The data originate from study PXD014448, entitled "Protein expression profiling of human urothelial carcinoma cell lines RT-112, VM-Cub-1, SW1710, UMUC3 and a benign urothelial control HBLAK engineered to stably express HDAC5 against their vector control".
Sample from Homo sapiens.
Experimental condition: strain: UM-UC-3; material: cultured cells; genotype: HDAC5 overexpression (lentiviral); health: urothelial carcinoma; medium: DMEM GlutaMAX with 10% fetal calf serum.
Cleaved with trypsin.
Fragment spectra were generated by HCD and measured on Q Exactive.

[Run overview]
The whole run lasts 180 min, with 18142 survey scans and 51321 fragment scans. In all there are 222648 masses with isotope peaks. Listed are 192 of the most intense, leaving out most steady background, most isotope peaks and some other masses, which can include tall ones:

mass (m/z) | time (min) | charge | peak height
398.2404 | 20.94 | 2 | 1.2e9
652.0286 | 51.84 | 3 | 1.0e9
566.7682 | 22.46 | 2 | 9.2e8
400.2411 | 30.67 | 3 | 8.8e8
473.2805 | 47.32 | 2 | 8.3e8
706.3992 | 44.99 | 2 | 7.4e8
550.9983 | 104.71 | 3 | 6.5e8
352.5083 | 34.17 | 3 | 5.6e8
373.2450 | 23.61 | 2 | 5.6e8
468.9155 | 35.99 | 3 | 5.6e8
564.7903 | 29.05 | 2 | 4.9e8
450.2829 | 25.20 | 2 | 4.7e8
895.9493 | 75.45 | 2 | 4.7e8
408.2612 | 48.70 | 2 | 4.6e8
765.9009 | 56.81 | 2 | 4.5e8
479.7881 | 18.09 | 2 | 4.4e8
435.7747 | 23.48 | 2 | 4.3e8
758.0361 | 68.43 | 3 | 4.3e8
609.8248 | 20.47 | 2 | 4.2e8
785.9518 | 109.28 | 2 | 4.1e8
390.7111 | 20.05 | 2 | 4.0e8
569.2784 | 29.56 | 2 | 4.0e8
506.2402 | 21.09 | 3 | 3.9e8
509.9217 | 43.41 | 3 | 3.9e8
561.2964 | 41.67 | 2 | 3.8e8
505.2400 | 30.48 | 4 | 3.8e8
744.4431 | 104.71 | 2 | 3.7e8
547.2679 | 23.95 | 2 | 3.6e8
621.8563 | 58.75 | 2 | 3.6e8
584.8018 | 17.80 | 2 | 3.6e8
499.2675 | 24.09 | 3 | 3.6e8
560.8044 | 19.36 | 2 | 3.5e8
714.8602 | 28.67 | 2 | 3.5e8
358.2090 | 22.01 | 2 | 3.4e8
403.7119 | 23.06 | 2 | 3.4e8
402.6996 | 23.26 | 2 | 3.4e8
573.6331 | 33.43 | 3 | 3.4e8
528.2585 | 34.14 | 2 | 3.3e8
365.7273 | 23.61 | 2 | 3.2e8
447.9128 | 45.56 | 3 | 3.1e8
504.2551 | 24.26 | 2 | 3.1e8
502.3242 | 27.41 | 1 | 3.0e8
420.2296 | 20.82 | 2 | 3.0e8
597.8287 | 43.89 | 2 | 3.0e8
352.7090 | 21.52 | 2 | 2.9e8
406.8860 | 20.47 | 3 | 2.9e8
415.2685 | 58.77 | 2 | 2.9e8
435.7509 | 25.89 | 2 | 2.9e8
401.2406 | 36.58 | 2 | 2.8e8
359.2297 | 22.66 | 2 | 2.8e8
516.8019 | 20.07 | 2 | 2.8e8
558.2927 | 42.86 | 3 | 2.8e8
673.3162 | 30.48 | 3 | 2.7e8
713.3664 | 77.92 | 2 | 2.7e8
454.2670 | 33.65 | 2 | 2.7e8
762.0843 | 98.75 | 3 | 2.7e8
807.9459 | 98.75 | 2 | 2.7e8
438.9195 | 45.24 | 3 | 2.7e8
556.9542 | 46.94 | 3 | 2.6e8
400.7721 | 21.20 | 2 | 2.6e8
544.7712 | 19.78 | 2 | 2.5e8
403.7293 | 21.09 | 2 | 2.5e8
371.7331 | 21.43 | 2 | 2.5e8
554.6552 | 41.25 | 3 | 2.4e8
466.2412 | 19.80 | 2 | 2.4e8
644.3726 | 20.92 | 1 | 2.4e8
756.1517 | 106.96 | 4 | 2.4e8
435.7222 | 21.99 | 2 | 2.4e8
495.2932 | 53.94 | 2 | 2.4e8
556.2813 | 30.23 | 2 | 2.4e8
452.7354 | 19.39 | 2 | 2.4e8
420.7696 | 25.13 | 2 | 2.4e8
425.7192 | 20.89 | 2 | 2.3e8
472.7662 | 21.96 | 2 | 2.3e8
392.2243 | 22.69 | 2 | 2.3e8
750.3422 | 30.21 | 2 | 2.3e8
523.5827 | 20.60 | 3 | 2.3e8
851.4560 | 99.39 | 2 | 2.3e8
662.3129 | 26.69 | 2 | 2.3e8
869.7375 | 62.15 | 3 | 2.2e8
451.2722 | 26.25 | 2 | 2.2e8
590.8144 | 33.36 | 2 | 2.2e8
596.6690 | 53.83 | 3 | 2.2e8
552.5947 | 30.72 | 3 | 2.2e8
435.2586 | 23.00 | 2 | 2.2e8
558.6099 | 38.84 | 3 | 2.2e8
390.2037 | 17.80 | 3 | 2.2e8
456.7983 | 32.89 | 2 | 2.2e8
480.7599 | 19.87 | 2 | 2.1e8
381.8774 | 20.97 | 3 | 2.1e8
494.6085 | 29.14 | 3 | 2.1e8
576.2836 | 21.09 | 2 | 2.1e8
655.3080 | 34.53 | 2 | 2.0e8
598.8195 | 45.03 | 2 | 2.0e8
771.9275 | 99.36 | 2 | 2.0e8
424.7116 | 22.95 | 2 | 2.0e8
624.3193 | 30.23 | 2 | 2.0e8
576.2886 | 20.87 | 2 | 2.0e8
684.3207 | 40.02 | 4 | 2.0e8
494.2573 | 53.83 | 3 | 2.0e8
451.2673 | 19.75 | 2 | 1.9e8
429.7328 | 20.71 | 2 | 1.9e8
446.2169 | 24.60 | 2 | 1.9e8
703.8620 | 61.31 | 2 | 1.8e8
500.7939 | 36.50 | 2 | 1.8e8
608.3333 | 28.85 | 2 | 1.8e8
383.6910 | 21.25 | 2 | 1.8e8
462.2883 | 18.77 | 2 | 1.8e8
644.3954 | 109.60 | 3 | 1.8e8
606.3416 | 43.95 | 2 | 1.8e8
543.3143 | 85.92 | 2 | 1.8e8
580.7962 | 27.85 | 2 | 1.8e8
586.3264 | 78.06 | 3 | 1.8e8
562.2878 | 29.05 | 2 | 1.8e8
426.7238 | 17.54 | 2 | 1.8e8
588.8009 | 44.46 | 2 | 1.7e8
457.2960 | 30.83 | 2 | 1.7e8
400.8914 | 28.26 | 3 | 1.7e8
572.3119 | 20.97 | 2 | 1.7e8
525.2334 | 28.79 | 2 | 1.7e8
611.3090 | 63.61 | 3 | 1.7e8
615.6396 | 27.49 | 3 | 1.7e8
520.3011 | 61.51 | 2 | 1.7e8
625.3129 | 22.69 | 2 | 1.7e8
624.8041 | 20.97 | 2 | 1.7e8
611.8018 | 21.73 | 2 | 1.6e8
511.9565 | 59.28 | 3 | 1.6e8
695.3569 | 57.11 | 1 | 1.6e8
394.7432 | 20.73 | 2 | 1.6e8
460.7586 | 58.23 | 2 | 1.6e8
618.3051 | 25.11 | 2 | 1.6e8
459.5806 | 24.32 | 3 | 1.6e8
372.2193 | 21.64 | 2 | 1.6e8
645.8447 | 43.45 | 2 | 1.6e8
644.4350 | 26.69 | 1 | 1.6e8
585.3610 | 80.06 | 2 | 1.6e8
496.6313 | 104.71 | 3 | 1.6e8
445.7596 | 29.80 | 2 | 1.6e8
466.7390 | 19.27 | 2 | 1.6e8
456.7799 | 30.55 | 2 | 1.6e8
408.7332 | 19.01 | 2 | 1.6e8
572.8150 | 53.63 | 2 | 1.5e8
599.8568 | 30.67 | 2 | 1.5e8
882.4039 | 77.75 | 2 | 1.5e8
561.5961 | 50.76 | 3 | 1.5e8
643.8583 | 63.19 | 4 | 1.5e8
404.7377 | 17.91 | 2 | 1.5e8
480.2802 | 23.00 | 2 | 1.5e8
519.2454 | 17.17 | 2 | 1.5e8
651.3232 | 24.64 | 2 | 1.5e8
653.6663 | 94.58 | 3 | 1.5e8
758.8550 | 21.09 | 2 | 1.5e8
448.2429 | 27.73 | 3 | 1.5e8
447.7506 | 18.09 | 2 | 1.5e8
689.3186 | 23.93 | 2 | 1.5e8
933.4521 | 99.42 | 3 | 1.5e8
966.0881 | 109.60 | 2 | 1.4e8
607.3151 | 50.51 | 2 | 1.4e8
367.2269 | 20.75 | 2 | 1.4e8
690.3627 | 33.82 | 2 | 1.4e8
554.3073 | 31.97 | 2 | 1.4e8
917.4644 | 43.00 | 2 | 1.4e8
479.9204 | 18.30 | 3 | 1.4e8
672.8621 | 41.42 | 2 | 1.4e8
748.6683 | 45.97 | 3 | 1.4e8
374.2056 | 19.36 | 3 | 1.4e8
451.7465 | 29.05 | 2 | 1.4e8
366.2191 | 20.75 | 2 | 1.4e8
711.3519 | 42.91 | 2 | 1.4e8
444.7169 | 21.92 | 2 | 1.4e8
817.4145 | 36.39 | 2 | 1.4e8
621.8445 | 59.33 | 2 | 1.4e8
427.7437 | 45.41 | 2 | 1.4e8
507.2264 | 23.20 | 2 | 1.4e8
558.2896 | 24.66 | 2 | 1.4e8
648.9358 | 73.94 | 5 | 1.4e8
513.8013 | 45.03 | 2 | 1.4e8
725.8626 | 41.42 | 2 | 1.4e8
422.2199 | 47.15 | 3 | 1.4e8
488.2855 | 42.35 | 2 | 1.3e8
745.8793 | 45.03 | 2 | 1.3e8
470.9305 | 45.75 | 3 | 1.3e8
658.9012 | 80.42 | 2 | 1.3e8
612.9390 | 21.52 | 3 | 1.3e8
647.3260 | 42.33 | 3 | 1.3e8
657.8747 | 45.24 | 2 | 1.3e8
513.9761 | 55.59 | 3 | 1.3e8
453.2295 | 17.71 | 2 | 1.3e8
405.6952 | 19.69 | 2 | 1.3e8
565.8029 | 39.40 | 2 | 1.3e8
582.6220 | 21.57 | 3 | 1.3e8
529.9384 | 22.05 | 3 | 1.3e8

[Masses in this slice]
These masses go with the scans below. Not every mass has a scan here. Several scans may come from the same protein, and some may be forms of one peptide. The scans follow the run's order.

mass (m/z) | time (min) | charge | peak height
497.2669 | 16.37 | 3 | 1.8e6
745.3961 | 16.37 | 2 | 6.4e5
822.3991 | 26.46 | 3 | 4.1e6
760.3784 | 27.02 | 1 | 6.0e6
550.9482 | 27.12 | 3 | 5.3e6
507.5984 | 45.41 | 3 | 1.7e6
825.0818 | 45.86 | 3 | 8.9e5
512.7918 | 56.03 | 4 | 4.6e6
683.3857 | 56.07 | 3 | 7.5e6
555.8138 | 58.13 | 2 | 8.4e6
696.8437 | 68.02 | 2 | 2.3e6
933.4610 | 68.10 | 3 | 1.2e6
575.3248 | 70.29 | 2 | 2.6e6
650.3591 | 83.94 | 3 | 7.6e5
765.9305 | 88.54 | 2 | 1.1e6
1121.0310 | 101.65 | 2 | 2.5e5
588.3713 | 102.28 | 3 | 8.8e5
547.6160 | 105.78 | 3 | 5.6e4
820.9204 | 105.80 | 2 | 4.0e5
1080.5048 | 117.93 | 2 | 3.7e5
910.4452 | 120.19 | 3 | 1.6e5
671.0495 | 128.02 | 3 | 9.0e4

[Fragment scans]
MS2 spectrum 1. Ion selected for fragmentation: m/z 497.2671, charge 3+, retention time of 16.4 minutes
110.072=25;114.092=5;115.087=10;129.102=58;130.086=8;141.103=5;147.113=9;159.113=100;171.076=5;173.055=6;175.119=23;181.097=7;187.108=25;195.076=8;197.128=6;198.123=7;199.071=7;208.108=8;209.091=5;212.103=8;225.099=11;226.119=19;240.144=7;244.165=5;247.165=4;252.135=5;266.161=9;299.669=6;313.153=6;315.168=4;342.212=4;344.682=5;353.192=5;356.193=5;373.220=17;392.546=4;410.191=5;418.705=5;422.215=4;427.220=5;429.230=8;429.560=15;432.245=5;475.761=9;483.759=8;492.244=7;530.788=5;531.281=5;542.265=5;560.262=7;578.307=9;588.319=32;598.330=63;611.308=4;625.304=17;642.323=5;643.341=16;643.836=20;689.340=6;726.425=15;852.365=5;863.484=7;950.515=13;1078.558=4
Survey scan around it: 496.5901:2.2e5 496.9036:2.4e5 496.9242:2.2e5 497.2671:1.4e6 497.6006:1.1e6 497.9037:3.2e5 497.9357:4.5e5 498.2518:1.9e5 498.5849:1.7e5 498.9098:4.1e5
Interpretation: SVQPQSHKPQPTR
Estimated confidence: 99%
Identified fragments: 175.119 y1 | 373.220 y3 | 598.330 y5 | 299.669 y5(2+) | 726.425 y6 | 863.484 y7 | 432.245 y7(2+) | 950.515 y8 | 475.761 y8(2+) | 588.319 y10(2+) | 392.546 y10(3+) | 187.108 b2 | 315.168 b3 | 356.193 y3-NH3 | 530.788 y9-H2O(2+) | 531.281 y9-NH3(2+) | 643.341 y11-H2O(2+) | 643.836 y11-NH3(2+) | 159.113 a2 | 198.123 QP-CO internal | 225.099 SH internal | 226.119 QP internal | 266.161 HK internal | 313.153 PQS internal | 353.192 SHK internal | 578.307 PQSHK internal | 110.072 H immonium

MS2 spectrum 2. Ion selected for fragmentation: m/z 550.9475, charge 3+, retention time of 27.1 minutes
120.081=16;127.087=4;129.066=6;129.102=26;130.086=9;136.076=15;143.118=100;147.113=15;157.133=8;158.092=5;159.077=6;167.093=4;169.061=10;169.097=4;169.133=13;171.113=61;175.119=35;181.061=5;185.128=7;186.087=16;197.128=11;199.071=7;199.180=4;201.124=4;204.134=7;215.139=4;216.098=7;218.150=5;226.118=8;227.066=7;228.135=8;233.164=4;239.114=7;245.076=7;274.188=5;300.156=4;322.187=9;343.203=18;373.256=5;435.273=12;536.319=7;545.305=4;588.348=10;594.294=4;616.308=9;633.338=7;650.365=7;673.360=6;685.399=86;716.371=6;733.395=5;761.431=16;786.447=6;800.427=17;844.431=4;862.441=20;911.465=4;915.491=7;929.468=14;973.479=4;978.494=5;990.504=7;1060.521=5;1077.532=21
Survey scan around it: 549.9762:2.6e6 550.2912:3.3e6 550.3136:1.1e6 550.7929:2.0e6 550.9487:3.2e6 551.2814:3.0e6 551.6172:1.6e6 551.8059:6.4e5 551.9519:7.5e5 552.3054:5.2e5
Interpretation: [Carbamidomethyl]-LGIGQSQEMNTLFR
Estimated confidence: 80%
Identified fragments: 175.119 y1 | 322.187 y2 | 435.273 y3 | 536.319 y4 | 650.365 y5 | 171.113 b1 | 228.135 b2 | 158.092 y1-NH3 | 633.338 y5-NH3 | 143.118 a1 | 120.081 F immonium

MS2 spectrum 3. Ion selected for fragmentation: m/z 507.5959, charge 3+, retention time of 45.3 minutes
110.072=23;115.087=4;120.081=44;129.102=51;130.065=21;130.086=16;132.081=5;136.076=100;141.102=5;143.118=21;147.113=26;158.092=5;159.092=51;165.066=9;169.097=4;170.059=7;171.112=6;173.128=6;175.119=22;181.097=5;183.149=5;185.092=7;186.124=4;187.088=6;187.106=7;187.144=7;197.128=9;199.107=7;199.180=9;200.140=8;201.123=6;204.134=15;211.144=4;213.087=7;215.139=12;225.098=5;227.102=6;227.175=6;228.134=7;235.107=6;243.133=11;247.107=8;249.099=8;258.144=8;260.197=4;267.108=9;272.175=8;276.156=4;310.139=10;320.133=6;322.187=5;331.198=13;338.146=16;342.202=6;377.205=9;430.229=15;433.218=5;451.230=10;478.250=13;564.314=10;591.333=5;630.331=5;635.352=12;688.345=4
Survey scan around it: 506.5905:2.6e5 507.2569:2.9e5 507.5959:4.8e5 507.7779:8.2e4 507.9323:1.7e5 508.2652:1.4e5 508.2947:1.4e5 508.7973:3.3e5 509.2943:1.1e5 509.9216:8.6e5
Interpretation: KWISDWNLTTEK
Estimated confidence: 99%
Identified fragments: 147.113 y1 | 276.156 y2 | 377.205 y3 | 478.250 y4 | 591.333 y5 | 158.092 b2(2+) | 630.331 b5 | 129.102 y1-H2O | 130.086 y1-NH3 | 258.144 y2-H2O | 688.345 y6-NH3 | 159.092 W immonium

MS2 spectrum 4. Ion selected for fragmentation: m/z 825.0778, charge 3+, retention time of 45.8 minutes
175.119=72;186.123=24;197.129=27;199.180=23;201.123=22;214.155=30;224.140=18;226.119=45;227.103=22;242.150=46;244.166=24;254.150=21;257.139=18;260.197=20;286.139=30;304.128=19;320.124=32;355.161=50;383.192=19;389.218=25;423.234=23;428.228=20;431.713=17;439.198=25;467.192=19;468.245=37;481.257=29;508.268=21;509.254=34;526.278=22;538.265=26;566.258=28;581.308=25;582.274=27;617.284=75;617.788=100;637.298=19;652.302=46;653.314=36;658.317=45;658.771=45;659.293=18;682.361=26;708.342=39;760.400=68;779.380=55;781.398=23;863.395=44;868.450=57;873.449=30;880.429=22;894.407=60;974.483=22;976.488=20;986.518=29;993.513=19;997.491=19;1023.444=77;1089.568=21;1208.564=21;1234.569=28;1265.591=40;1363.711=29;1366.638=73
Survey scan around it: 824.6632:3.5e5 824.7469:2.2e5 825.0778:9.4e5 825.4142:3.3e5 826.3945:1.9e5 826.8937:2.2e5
Interpretation: QLFHPEQLITGK[Carboxymethyl]EDAANNYAR
Estimated confidence: 55%
Identified fragments: 175.119 y1 | 637.298 y5 | 708.342 y6 | 779.380 y7 | 894.407 y8 | 1023.444 y9 | 974.483 y17(2+) | 242.150 b2 | 389.218 b3 | 526.278 b4 | 880.429 b7 | 993.513 b8 | 439.198 y8-NH3(2+) | 224.140 b2-H2O | 508.268 b4-H2O | 509.254 b4-NH3 | 863.395 b7-NH3 | 431.713 b7-H2O(2+) | 976.488 b8-NH3 | 1089.568 b9-NH3 | 781.398 b13-H2O(2+) | 214.155 a2 | 355.161 PEQ internal | 468.245 PEQL internal

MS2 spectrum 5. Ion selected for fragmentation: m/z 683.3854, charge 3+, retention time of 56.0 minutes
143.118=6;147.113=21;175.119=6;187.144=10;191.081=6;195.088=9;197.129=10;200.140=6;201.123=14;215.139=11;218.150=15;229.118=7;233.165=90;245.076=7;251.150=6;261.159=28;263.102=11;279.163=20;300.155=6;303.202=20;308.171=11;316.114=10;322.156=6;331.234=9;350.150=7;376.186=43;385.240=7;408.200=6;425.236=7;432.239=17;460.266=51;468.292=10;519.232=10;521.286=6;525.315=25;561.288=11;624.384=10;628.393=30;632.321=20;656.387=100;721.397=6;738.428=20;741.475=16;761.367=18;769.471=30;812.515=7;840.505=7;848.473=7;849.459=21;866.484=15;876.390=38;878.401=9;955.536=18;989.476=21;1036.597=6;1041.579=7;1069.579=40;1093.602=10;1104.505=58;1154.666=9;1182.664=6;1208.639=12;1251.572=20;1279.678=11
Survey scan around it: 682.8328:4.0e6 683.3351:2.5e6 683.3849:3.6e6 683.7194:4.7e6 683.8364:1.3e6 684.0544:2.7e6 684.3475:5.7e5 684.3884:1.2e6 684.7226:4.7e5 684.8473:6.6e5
Interpretation: RFGVPVIADGGIQNVGHIAK
Estimated confidence: 99%
Identified fragments: 147.113 y1 | 218.150 y2 | 331.234 y3 | 468.292 y4 | 525.315 y5 | 624.384 y6 | 738.428 y7 | 866.484 y8 | 1036.597 y10 | 1093.602 y11 | 1208.639 y12 | 1279.678 y13 | 460.266 b4 | 279.163 b5(2+) | 656.387 b6 | 769.471 b7 | 385.240 b7(2+) | 840.505 b8 | 955.536 b9 | 1069.579 b11 | 1182.664 b12 | 200.140 y2-H2O | 201.123 y2-NH3 | 721.397 y7-NH3 | 849.459 y8-NH3 | 425.236 y8-NH3(2+) | 628.393 a6 | 741.475 a7 | 812.515 a8 | 1041.579 a11 | 1154.666 a12 | 195.088 GH internal | 197.129 VP internal | 251.150 HI internal | 300.155 IAD internal | 308.171 GHI internal | 408.200 NVGH internal
Probably mixed in: IFDIDEAEEGVK (2+), giving 261.159 b2 | 303.202 y3 | 376.186 b3 | 561.288 y5 | 632.321 y6 | 761.367 y7 | 876.390 y8 | 989.476 y9 | 1104.505 y10 | 1251.572 y11

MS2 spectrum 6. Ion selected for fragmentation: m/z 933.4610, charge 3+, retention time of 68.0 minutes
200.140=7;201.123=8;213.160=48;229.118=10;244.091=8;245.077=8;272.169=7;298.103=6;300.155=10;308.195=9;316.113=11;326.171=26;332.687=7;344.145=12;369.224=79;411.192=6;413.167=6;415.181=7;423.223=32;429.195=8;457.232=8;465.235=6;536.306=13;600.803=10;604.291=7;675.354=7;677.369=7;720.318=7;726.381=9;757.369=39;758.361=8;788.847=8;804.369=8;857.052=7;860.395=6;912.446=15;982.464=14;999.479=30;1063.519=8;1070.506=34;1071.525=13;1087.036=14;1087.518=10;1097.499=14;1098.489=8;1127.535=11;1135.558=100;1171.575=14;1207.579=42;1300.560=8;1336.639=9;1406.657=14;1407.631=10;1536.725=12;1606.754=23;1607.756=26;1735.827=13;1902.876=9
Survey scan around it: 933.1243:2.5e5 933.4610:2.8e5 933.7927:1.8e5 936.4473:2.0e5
Interpretation: IVEDAPPIDLQAEAQHASGEVEEPPR as its M+1 isotope
Estimated confidence: 90%
Identified fragments: 272.169 y2 | 369.224 y3 | 726.381 y6 | 912.446 y8 | 999.479 y9 | 1070.506 y10 | 1207.579 y11 | 604.291 y11(2+) | 1406.657 y13 | 1606.754 y15 | 1087.036 y20(2+) | 1135.558 y21(2+) | 213.160 b2 | 457.232 b4 | 982.464 y9-NH3 | 201.123 VE-CO internal | 229.118 VE internal | 245.077 ED internal | 298.103 EDA-H2O internal | 316.113 EDA internal | 326.171 PID internal | 344.145 VED internal | 413.167 EDAP internal | 415.181 VEDA internal | 423.223 PPID internal | 1607.756 y15 M+1

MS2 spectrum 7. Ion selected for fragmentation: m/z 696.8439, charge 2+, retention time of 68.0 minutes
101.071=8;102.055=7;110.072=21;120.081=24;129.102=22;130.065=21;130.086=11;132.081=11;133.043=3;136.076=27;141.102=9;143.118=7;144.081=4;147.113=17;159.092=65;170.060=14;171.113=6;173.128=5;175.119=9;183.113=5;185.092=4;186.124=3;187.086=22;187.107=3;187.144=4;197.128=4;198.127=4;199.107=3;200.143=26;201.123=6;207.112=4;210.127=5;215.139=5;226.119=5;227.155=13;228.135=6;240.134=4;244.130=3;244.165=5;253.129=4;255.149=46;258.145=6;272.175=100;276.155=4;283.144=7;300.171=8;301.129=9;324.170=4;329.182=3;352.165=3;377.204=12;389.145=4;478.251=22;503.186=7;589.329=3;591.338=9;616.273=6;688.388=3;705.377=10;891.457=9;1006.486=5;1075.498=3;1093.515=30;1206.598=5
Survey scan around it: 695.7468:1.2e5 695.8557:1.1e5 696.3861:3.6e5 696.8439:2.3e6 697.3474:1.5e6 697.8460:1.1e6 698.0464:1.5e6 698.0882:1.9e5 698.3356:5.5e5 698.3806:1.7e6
Relative to scan 3, this peptide measures about 128.09 Da lighter. Recurring here: that scan's y1, y2, y3, y4 and y5.
Interpretation: WISDWNLTTEK
Estimated confidence: 99%
Identified fragments: 147.113 y1 | 276.155 y2 | 377.204 y3 | 478.251 y4 | 591.338 y5 | 705.377 y6 | 891.457 y7 | 1006.486 y8 | 1093.515 y9 | 1206.598 y10 | 300.171 b2 | 129.102 y1-H2O | 130.086 y1-NH3 | 258.145 y2-H2O | 1075.498 y9-H2O | 272.175 a2 | 173.128 IS-CO internal | 183.113 IS-H2O internal | 187.144 LT-CO internal | 197.128 LT-H2O internal | 201.123 IS internal | 215.139 LT internal | 228.135 NL internal | 301.129 WN internal | 329.182 NLT internal | 389.145 SDW internal | 503.186 SDWN internal | 102.055 E immonium | 159.092 W immonium

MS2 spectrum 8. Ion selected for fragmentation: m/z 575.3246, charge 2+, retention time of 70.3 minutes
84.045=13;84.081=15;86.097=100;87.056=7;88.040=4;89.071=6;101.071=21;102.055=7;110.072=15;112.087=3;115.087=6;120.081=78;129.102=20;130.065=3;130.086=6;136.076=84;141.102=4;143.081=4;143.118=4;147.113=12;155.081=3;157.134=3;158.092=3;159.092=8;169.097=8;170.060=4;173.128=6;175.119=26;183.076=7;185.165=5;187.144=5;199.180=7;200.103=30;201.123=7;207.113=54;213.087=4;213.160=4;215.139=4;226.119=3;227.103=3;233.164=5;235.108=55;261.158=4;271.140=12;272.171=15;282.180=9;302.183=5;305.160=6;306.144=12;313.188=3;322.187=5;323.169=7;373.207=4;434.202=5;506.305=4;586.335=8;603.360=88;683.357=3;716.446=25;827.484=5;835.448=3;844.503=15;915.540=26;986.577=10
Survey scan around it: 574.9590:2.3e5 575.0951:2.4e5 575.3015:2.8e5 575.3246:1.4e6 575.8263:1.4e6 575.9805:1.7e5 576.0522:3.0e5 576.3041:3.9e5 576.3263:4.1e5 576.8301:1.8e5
Interpretation: YAAQLPALFR
Estimated confidence: 99%
Identified fragments: 175.119 y1 | 322.187 y2 | 506.305 y4 | 603.360 y5 | 302.183 y5(2+) | 716.446 y6 | 844.503 y7 | 915.540 y8 | 986.577 y9 | 235.108 b2 | 306.144 b3 | 434.202 b4 | 158.092 y1-NH3 | 305.160 y2-NH3 | 586.335 y5-NH3 | 827.484 y7-NH3 | 207.113 a2 | 115.087 AA-CO internal | 141.102 PA-CO internal | 143.081 AA internal | 169.097 PA internal | 200.103 AQ internal | 233.164 LF-CO internal | 261.158 LF internal | 271.140 AAQ internal | 282.180 LPA internal | 313.188 AQL internal | 84.045 Q-NH3 immonium | 86.097 L/I immonium | 101.071 Q immonium | 112.087 R-NH3 immonium | 120.081 F immonium | 136.076 Y immonium

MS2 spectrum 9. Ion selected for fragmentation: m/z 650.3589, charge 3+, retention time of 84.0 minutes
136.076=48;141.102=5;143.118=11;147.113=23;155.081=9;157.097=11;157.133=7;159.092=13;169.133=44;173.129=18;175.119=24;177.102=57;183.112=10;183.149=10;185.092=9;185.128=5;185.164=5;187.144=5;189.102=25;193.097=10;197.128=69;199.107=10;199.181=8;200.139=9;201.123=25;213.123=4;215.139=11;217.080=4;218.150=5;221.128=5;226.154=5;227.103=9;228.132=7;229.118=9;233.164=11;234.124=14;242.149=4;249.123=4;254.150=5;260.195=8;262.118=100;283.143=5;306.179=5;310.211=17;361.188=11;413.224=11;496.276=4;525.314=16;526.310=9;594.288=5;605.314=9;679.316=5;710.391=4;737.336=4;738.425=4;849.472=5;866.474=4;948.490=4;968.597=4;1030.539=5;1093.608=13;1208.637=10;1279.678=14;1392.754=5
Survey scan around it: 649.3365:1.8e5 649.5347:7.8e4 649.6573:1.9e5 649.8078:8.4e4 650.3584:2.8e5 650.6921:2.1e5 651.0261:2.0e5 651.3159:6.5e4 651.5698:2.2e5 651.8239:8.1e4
Against scan 5, this peptide measures about 99.08 Da lighter. The peaks in common include that scan's y1, y2, y5, y7, y11, y12 and y13. Shifted by that mass: scan 5's b4 to 361.188 (b3 here).
Interpretation: [Carbamidomethyl]-FGVPVIADGGIQNVGHIAK
Estimated confidence: 70%
Identified fragments: 147.113 y1 | 218.150 y2 | 525.314 y5 | 738.425 y7 | 1093.608 y11 | 1208.637 y12 | 1279.678 y13 | 1392.754 y14 | 262.118 b2 | 361.188 b3 | 200.139 y2-H2O | 201.123 y2-NH3 | 177.102 a1 | 234.124 a2 | 228.132 GGI internal | 254.150 GVP internal | 310.211 PVI internal | 496.276 PVIAD internal

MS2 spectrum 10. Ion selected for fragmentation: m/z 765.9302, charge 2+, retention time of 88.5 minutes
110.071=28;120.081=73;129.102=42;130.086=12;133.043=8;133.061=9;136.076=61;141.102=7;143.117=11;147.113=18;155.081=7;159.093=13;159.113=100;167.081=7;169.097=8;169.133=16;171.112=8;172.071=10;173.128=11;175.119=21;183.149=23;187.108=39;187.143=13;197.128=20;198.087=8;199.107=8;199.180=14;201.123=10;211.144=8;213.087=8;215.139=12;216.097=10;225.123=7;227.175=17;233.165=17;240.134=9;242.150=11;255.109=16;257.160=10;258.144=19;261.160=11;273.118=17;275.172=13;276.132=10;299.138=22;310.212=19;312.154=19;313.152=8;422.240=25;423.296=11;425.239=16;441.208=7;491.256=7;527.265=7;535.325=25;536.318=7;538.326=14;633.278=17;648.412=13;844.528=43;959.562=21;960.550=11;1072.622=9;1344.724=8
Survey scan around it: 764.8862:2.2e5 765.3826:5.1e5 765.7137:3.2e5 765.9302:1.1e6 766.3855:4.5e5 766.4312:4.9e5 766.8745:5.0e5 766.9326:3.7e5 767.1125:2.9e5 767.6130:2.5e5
Interpretation: SVGNTIDPVILFQK
Estimated confidence: 99%
Identified fragments: 147.113 y1 | 275.172 y2 | 422.240 y3 | 535.325 y4 | 648.412 y5 | 844.528 y7 | 959.562 y8 | 187.108 b2 | 129.102 y1-H2O | 130.086 y1-NH3 | 257.160 y2-H2O | 258.144 y2-NH3 | 169.097 b2-H2O | 441.208 b5-H2O | 159.113 a2 | 255.109 GNT-H2O internal | 273.118 GNT internal | 310.212 PVI internal | 312.154 DPV internal | 423.296 PVIL internal | 425.239 IDPV internal | 120.081 F immonium

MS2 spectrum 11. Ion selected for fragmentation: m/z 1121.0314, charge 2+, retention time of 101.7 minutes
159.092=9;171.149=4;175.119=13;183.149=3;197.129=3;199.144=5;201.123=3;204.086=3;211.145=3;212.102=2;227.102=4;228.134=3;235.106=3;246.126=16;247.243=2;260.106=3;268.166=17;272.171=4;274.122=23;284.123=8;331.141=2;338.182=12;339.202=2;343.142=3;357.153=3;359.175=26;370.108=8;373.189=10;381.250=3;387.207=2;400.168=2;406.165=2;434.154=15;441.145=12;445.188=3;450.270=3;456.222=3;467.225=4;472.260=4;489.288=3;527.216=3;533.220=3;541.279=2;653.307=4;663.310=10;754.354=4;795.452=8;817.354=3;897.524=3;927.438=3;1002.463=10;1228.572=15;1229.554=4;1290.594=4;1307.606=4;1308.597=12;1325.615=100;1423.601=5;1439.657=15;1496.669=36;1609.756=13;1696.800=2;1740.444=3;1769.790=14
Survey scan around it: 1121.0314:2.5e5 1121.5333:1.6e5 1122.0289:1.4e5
Interpretation: VVC[Carbamidomethyl]IC[Carbamidomethyl]LGNPPETFTWEYR
Estimated confidence: 99%
Identified fragments: 175.119 y1 | 338.182 y2 | 467.225 y3 | 653.307 y4 | 754.354 y5 | 1002.463 y7 | 1228.572 y9 | 1325.615 y10 | 663.310 y10(2+) | 1439.657 y11 | 1496.669 y12 | 1609.756 y13 | 1769.790 y14 | 199.144 b2 | 359.175 b3 | 472.260 b4 | 1307.606 y10-H2O | 1308.597 y10-NH3 | 171.149 a2 | 212.102 NP internal | 227.102 PE internal | 246.126 C[Carbamidomethyl]I-CO internal | 260.106 VC[Carbamidomethyl] internal | 274.122 C[Carbamidomethyl]I internal | 331.141 C[Carbamidomethyl]LG internal | 373.189 VC[Carbamidomethyl]I internal | 387.207 IC[Carbamidomethyl]L internal | 434.154 C[Carbamidomethyl]IC[Carbamidomethyl] internal | 445.188 C[Carbamidomethyl]LGN internal | 533.220 VC[Carbamidomethyl]IC[Carbamidomethyl] internal | 159.092 W immonium

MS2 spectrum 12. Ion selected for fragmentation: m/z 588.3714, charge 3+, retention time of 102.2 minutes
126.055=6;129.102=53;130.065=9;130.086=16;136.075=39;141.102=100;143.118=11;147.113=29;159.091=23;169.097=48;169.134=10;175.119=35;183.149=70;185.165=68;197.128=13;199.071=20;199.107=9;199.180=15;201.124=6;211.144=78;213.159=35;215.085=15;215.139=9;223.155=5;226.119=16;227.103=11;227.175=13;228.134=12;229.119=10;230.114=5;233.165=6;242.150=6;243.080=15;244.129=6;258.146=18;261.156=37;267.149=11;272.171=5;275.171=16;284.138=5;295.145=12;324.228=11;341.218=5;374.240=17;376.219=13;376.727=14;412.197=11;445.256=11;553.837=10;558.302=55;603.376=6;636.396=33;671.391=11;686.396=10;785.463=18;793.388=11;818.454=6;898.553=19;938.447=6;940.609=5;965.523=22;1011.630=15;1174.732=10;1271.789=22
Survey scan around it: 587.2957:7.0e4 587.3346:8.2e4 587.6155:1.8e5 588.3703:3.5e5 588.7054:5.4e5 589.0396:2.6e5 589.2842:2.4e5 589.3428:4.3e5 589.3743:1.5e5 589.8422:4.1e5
Interpretation: APPILPPHLLQVILNK
Estimated confidence: 90%
Identified fragments: 147.113 y1 | 261.156 y2 | 374.240 y3 | 940.609 y8 | 1174.732 y10 | 1271.789 y11 | 636.396 y11(2+) | 169.097 b2 | 129.102 y1-H2O | 130.086 y1-NH3 | 244.129 y2-NH3 | 141.102 a2 | 324.228 PIL internal | 341.218 LQV internal | 445.256 LPPH internal | 686.396 PPHLLQ internal

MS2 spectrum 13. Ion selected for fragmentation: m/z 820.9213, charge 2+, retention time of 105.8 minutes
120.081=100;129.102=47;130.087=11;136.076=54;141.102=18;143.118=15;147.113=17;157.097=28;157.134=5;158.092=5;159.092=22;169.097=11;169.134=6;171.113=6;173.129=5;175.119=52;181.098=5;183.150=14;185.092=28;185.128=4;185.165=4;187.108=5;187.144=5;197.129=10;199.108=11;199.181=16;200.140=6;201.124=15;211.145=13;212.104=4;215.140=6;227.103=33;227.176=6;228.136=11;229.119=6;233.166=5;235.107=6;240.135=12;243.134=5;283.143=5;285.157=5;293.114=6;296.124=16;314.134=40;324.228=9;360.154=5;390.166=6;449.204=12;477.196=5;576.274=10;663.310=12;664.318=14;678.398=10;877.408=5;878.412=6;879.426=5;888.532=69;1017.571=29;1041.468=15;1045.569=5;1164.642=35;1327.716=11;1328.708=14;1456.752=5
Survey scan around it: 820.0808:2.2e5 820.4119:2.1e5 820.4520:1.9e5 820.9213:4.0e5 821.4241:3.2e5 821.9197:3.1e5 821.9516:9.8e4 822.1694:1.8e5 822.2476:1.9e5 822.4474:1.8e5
Interpretation: SPEYFEPILNYLR
Estimated confidence: 99%
Identified fragments: 175.119 y1 | 678.398 y5 | 888.532 y7 | 1017.571 y8 | 1164.642 y9 | 1327.716 y10 | 1456.752 y11 | 185.092 b2 | 314.134 b3 | 477.196 b4 | 158.092 y1-NH3 | 296.124 b3-H2O | 157.097 a2 | 449.204 a4 | 183.150 PI-CO internal | 199.108 PE-CO internal | 199.181 IL-CO internal | 200.140 LN-CO internal | 211.145 PI internal | 227.103 PE internal | 227.176 IL internal | 228.136 LN internal | 293.114 EY internal | 324.228 PIL internal | 390.166 PEY internal | 120.081 F immonium | 136.076 Y immonium | 1328.708 y10 M+1

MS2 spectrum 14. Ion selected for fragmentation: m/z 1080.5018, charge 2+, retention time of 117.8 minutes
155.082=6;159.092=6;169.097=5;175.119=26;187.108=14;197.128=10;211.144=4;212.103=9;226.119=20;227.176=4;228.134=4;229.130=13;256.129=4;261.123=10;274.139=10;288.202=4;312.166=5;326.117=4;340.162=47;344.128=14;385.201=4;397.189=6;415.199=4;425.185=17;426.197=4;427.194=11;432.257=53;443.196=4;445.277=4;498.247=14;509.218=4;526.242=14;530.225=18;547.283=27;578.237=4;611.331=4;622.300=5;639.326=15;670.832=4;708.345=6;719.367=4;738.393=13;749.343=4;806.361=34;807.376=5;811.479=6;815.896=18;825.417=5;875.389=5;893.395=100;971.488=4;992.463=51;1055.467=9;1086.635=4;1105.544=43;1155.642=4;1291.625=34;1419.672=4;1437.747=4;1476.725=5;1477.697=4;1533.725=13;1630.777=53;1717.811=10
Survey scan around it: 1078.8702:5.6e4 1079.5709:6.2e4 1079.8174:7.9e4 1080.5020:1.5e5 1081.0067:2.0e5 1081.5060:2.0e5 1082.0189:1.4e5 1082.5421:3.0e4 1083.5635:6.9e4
Interpretation: C[Pyro-carbamidomethyl]LSVSPGGQWLVSGSDDGSLR
Estimated confidence: 70%
Identified fragments: 175.119 y1 | 288.202 y2 | 432.257 y4 | 547.283 y5 | 749.343 y7 | 806.361 y8 | 893.395 y9 | 992.463 y10 | 1105.544 y11 | 1291.625 y12 | 1419.672 y13 | 1533.725 y15 | 1630.777 y16 | 815.896 y16(2+) | 1717.811 y17 | 344.128 b3 | 443.196 b4 | 530.225 b5 | 1055.467 b10 | 875.389 y9-H2O | 807.376 y16-NH3(2+) | 326.117 b3-H2O | 425.185 b4-H2O | 415.199 a4 | 155.082 PG internal | 169.097 SV-H2O internal | 187.108 SV internal | 212.103 PGG internal | 256.129 SVS-H2O internal | 274.139 SVS internal | 340.162 PGGQ internal | 526.242 PGGQW internal | 639.326 PGGQWL internal | 159.092 W immonium

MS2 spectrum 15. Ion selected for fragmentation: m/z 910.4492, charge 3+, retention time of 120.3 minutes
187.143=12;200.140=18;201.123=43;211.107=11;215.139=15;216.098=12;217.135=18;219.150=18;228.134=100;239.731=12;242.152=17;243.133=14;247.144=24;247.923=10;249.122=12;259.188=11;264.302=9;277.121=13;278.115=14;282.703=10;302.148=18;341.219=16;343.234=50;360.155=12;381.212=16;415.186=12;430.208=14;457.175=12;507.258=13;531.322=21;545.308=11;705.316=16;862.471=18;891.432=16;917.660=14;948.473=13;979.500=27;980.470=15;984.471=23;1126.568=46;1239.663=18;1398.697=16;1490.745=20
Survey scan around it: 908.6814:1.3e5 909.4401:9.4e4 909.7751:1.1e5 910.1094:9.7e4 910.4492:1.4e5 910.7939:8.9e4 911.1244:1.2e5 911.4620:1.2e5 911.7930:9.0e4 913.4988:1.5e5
Interpretation: LNIEEFEFSQSYLFFWDKVER as its M+3 isotope
Estimated confidence: 90%
Identified fragments: 531.322 y4 | 979.500 y7 | 1126.568 y8 | 1239.663 y9 | 228.134 b2 | 341.219 b3 | 211.107 b2-NH3 | 200.140 a2 | 430.208 WDK internal

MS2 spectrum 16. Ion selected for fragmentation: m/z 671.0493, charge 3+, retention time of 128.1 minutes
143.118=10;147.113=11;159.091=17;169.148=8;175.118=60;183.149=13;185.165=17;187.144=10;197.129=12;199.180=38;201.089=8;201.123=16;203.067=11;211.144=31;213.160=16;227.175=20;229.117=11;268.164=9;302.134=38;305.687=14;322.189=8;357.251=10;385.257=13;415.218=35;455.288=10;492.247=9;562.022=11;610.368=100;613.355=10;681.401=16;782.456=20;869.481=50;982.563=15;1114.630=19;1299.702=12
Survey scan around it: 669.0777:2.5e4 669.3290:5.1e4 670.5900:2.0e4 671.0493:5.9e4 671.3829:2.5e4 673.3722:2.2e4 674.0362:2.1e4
Interpretation: SDVLVVVVSMLSTAPQPIR
Estimated confidence: 99%
Identified fragments: 175.118 y1 | 385.257 y3 | 610.368 y5 | 305.687 y5(2+) | 681.401 y6 | 782.456 y7 | 869.481 y8 | 982.563 y9 | 1299.702 y12 | 203.067 b2 | 302.134 b3 | 415.218 b4 | 613.355 b6 | 183.149 PI-CO internal | 185.165 VL-CO internal | 201.123 LS internal | 211.144 PI internal | 213.160 VL internal

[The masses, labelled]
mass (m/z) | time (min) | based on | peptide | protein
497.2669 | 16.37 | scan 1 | SVQPQSHKPQPTR | LARP1
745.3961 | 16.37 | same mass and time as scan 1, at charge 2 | SVQPQSHKPQPTR | LARP1
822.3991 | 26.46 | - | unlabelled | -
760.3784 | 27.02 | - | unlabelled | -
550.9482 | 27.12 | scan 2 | [Carbamidomethyl]-LGIGQSQEMNTLFR (uncertain) | LARP1 (or a close relative), if the peptide is right
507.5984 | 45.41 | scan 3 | KWISDWNLTTEK | EIF3M
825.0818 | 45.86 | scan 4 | QLFHPEQLITGK[Carboxymethyl]EDAANNYAR (uncertain) | TUBA1B (or a close relative), if the peptide is right
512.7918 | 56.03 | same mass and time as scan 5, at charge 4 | RFGVPVIADGGIQNVGHIAK | IMPDH2
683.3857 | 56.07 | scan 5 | RFGVPVIADGGIQNVGHIAK | IMPDH2
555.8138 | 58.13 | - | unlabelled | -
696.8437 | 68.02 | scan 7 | WISDWNLTTEK | EIF3M
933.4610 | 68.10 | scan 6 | IVEDAPPIDLQAEAQHASGEVEEPPR as its M+1 isotope | POLR2B
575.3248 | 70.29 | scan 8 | YAAQLPALFR | PELP1
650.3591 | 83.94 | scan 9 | [Carbamidomethyl]-FGVPVIADGGIQNVGHIAK (uncertain) | IMPDH2, if the peptide is right
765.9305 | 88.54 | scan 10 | SVGNTIDPVILFQK | MAP1B
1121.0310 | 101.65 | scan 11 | VVC[Carbamidomethyl]IC[Carbamidomethyl]LGNPPETFTWEYR | BLMH
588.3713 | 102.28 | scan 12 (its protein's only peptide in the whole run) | APPILPPHLLQVILNK | PRKAB1 (rests on one peptide)
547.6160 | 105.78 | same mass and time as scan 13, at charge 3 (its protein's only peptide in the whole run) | SPEYFEPILNYLR | KCTD9 (rests on one peptide)
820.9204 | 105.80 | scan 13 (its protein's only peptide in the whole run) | SPEYFEPILNYLR | KCTD9 (rests on one peptide)
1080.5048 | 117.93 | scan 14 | C[Pyro-carbamidomethyl]LSVSPGGQWLVSGSDDGSLR (uncertain) | BOP1, if the peptide is right
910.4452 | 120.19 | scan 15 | LNIEEFEFSQSYLFFWDKVER as its M+3 isotope | BLMH
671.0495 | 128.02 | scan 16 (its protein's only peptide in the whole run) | SDVLVVVVSMLSTAPQPIR | GGA1 (rests on one peptide)

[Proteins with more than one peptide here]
- Scans 3 and 7: 2 peptides of Eukaryotic translation initiation factor 3 subunit M (EIF3M, Q7L2H7). These scans cover residues 149-160 of its 374 residues.
- Scans 11 and 15: 2 peptides of Bleomycin hydrolase (BLMH, Q13867). These scans cover residues 90-110 and 219-236 of its 455 residues.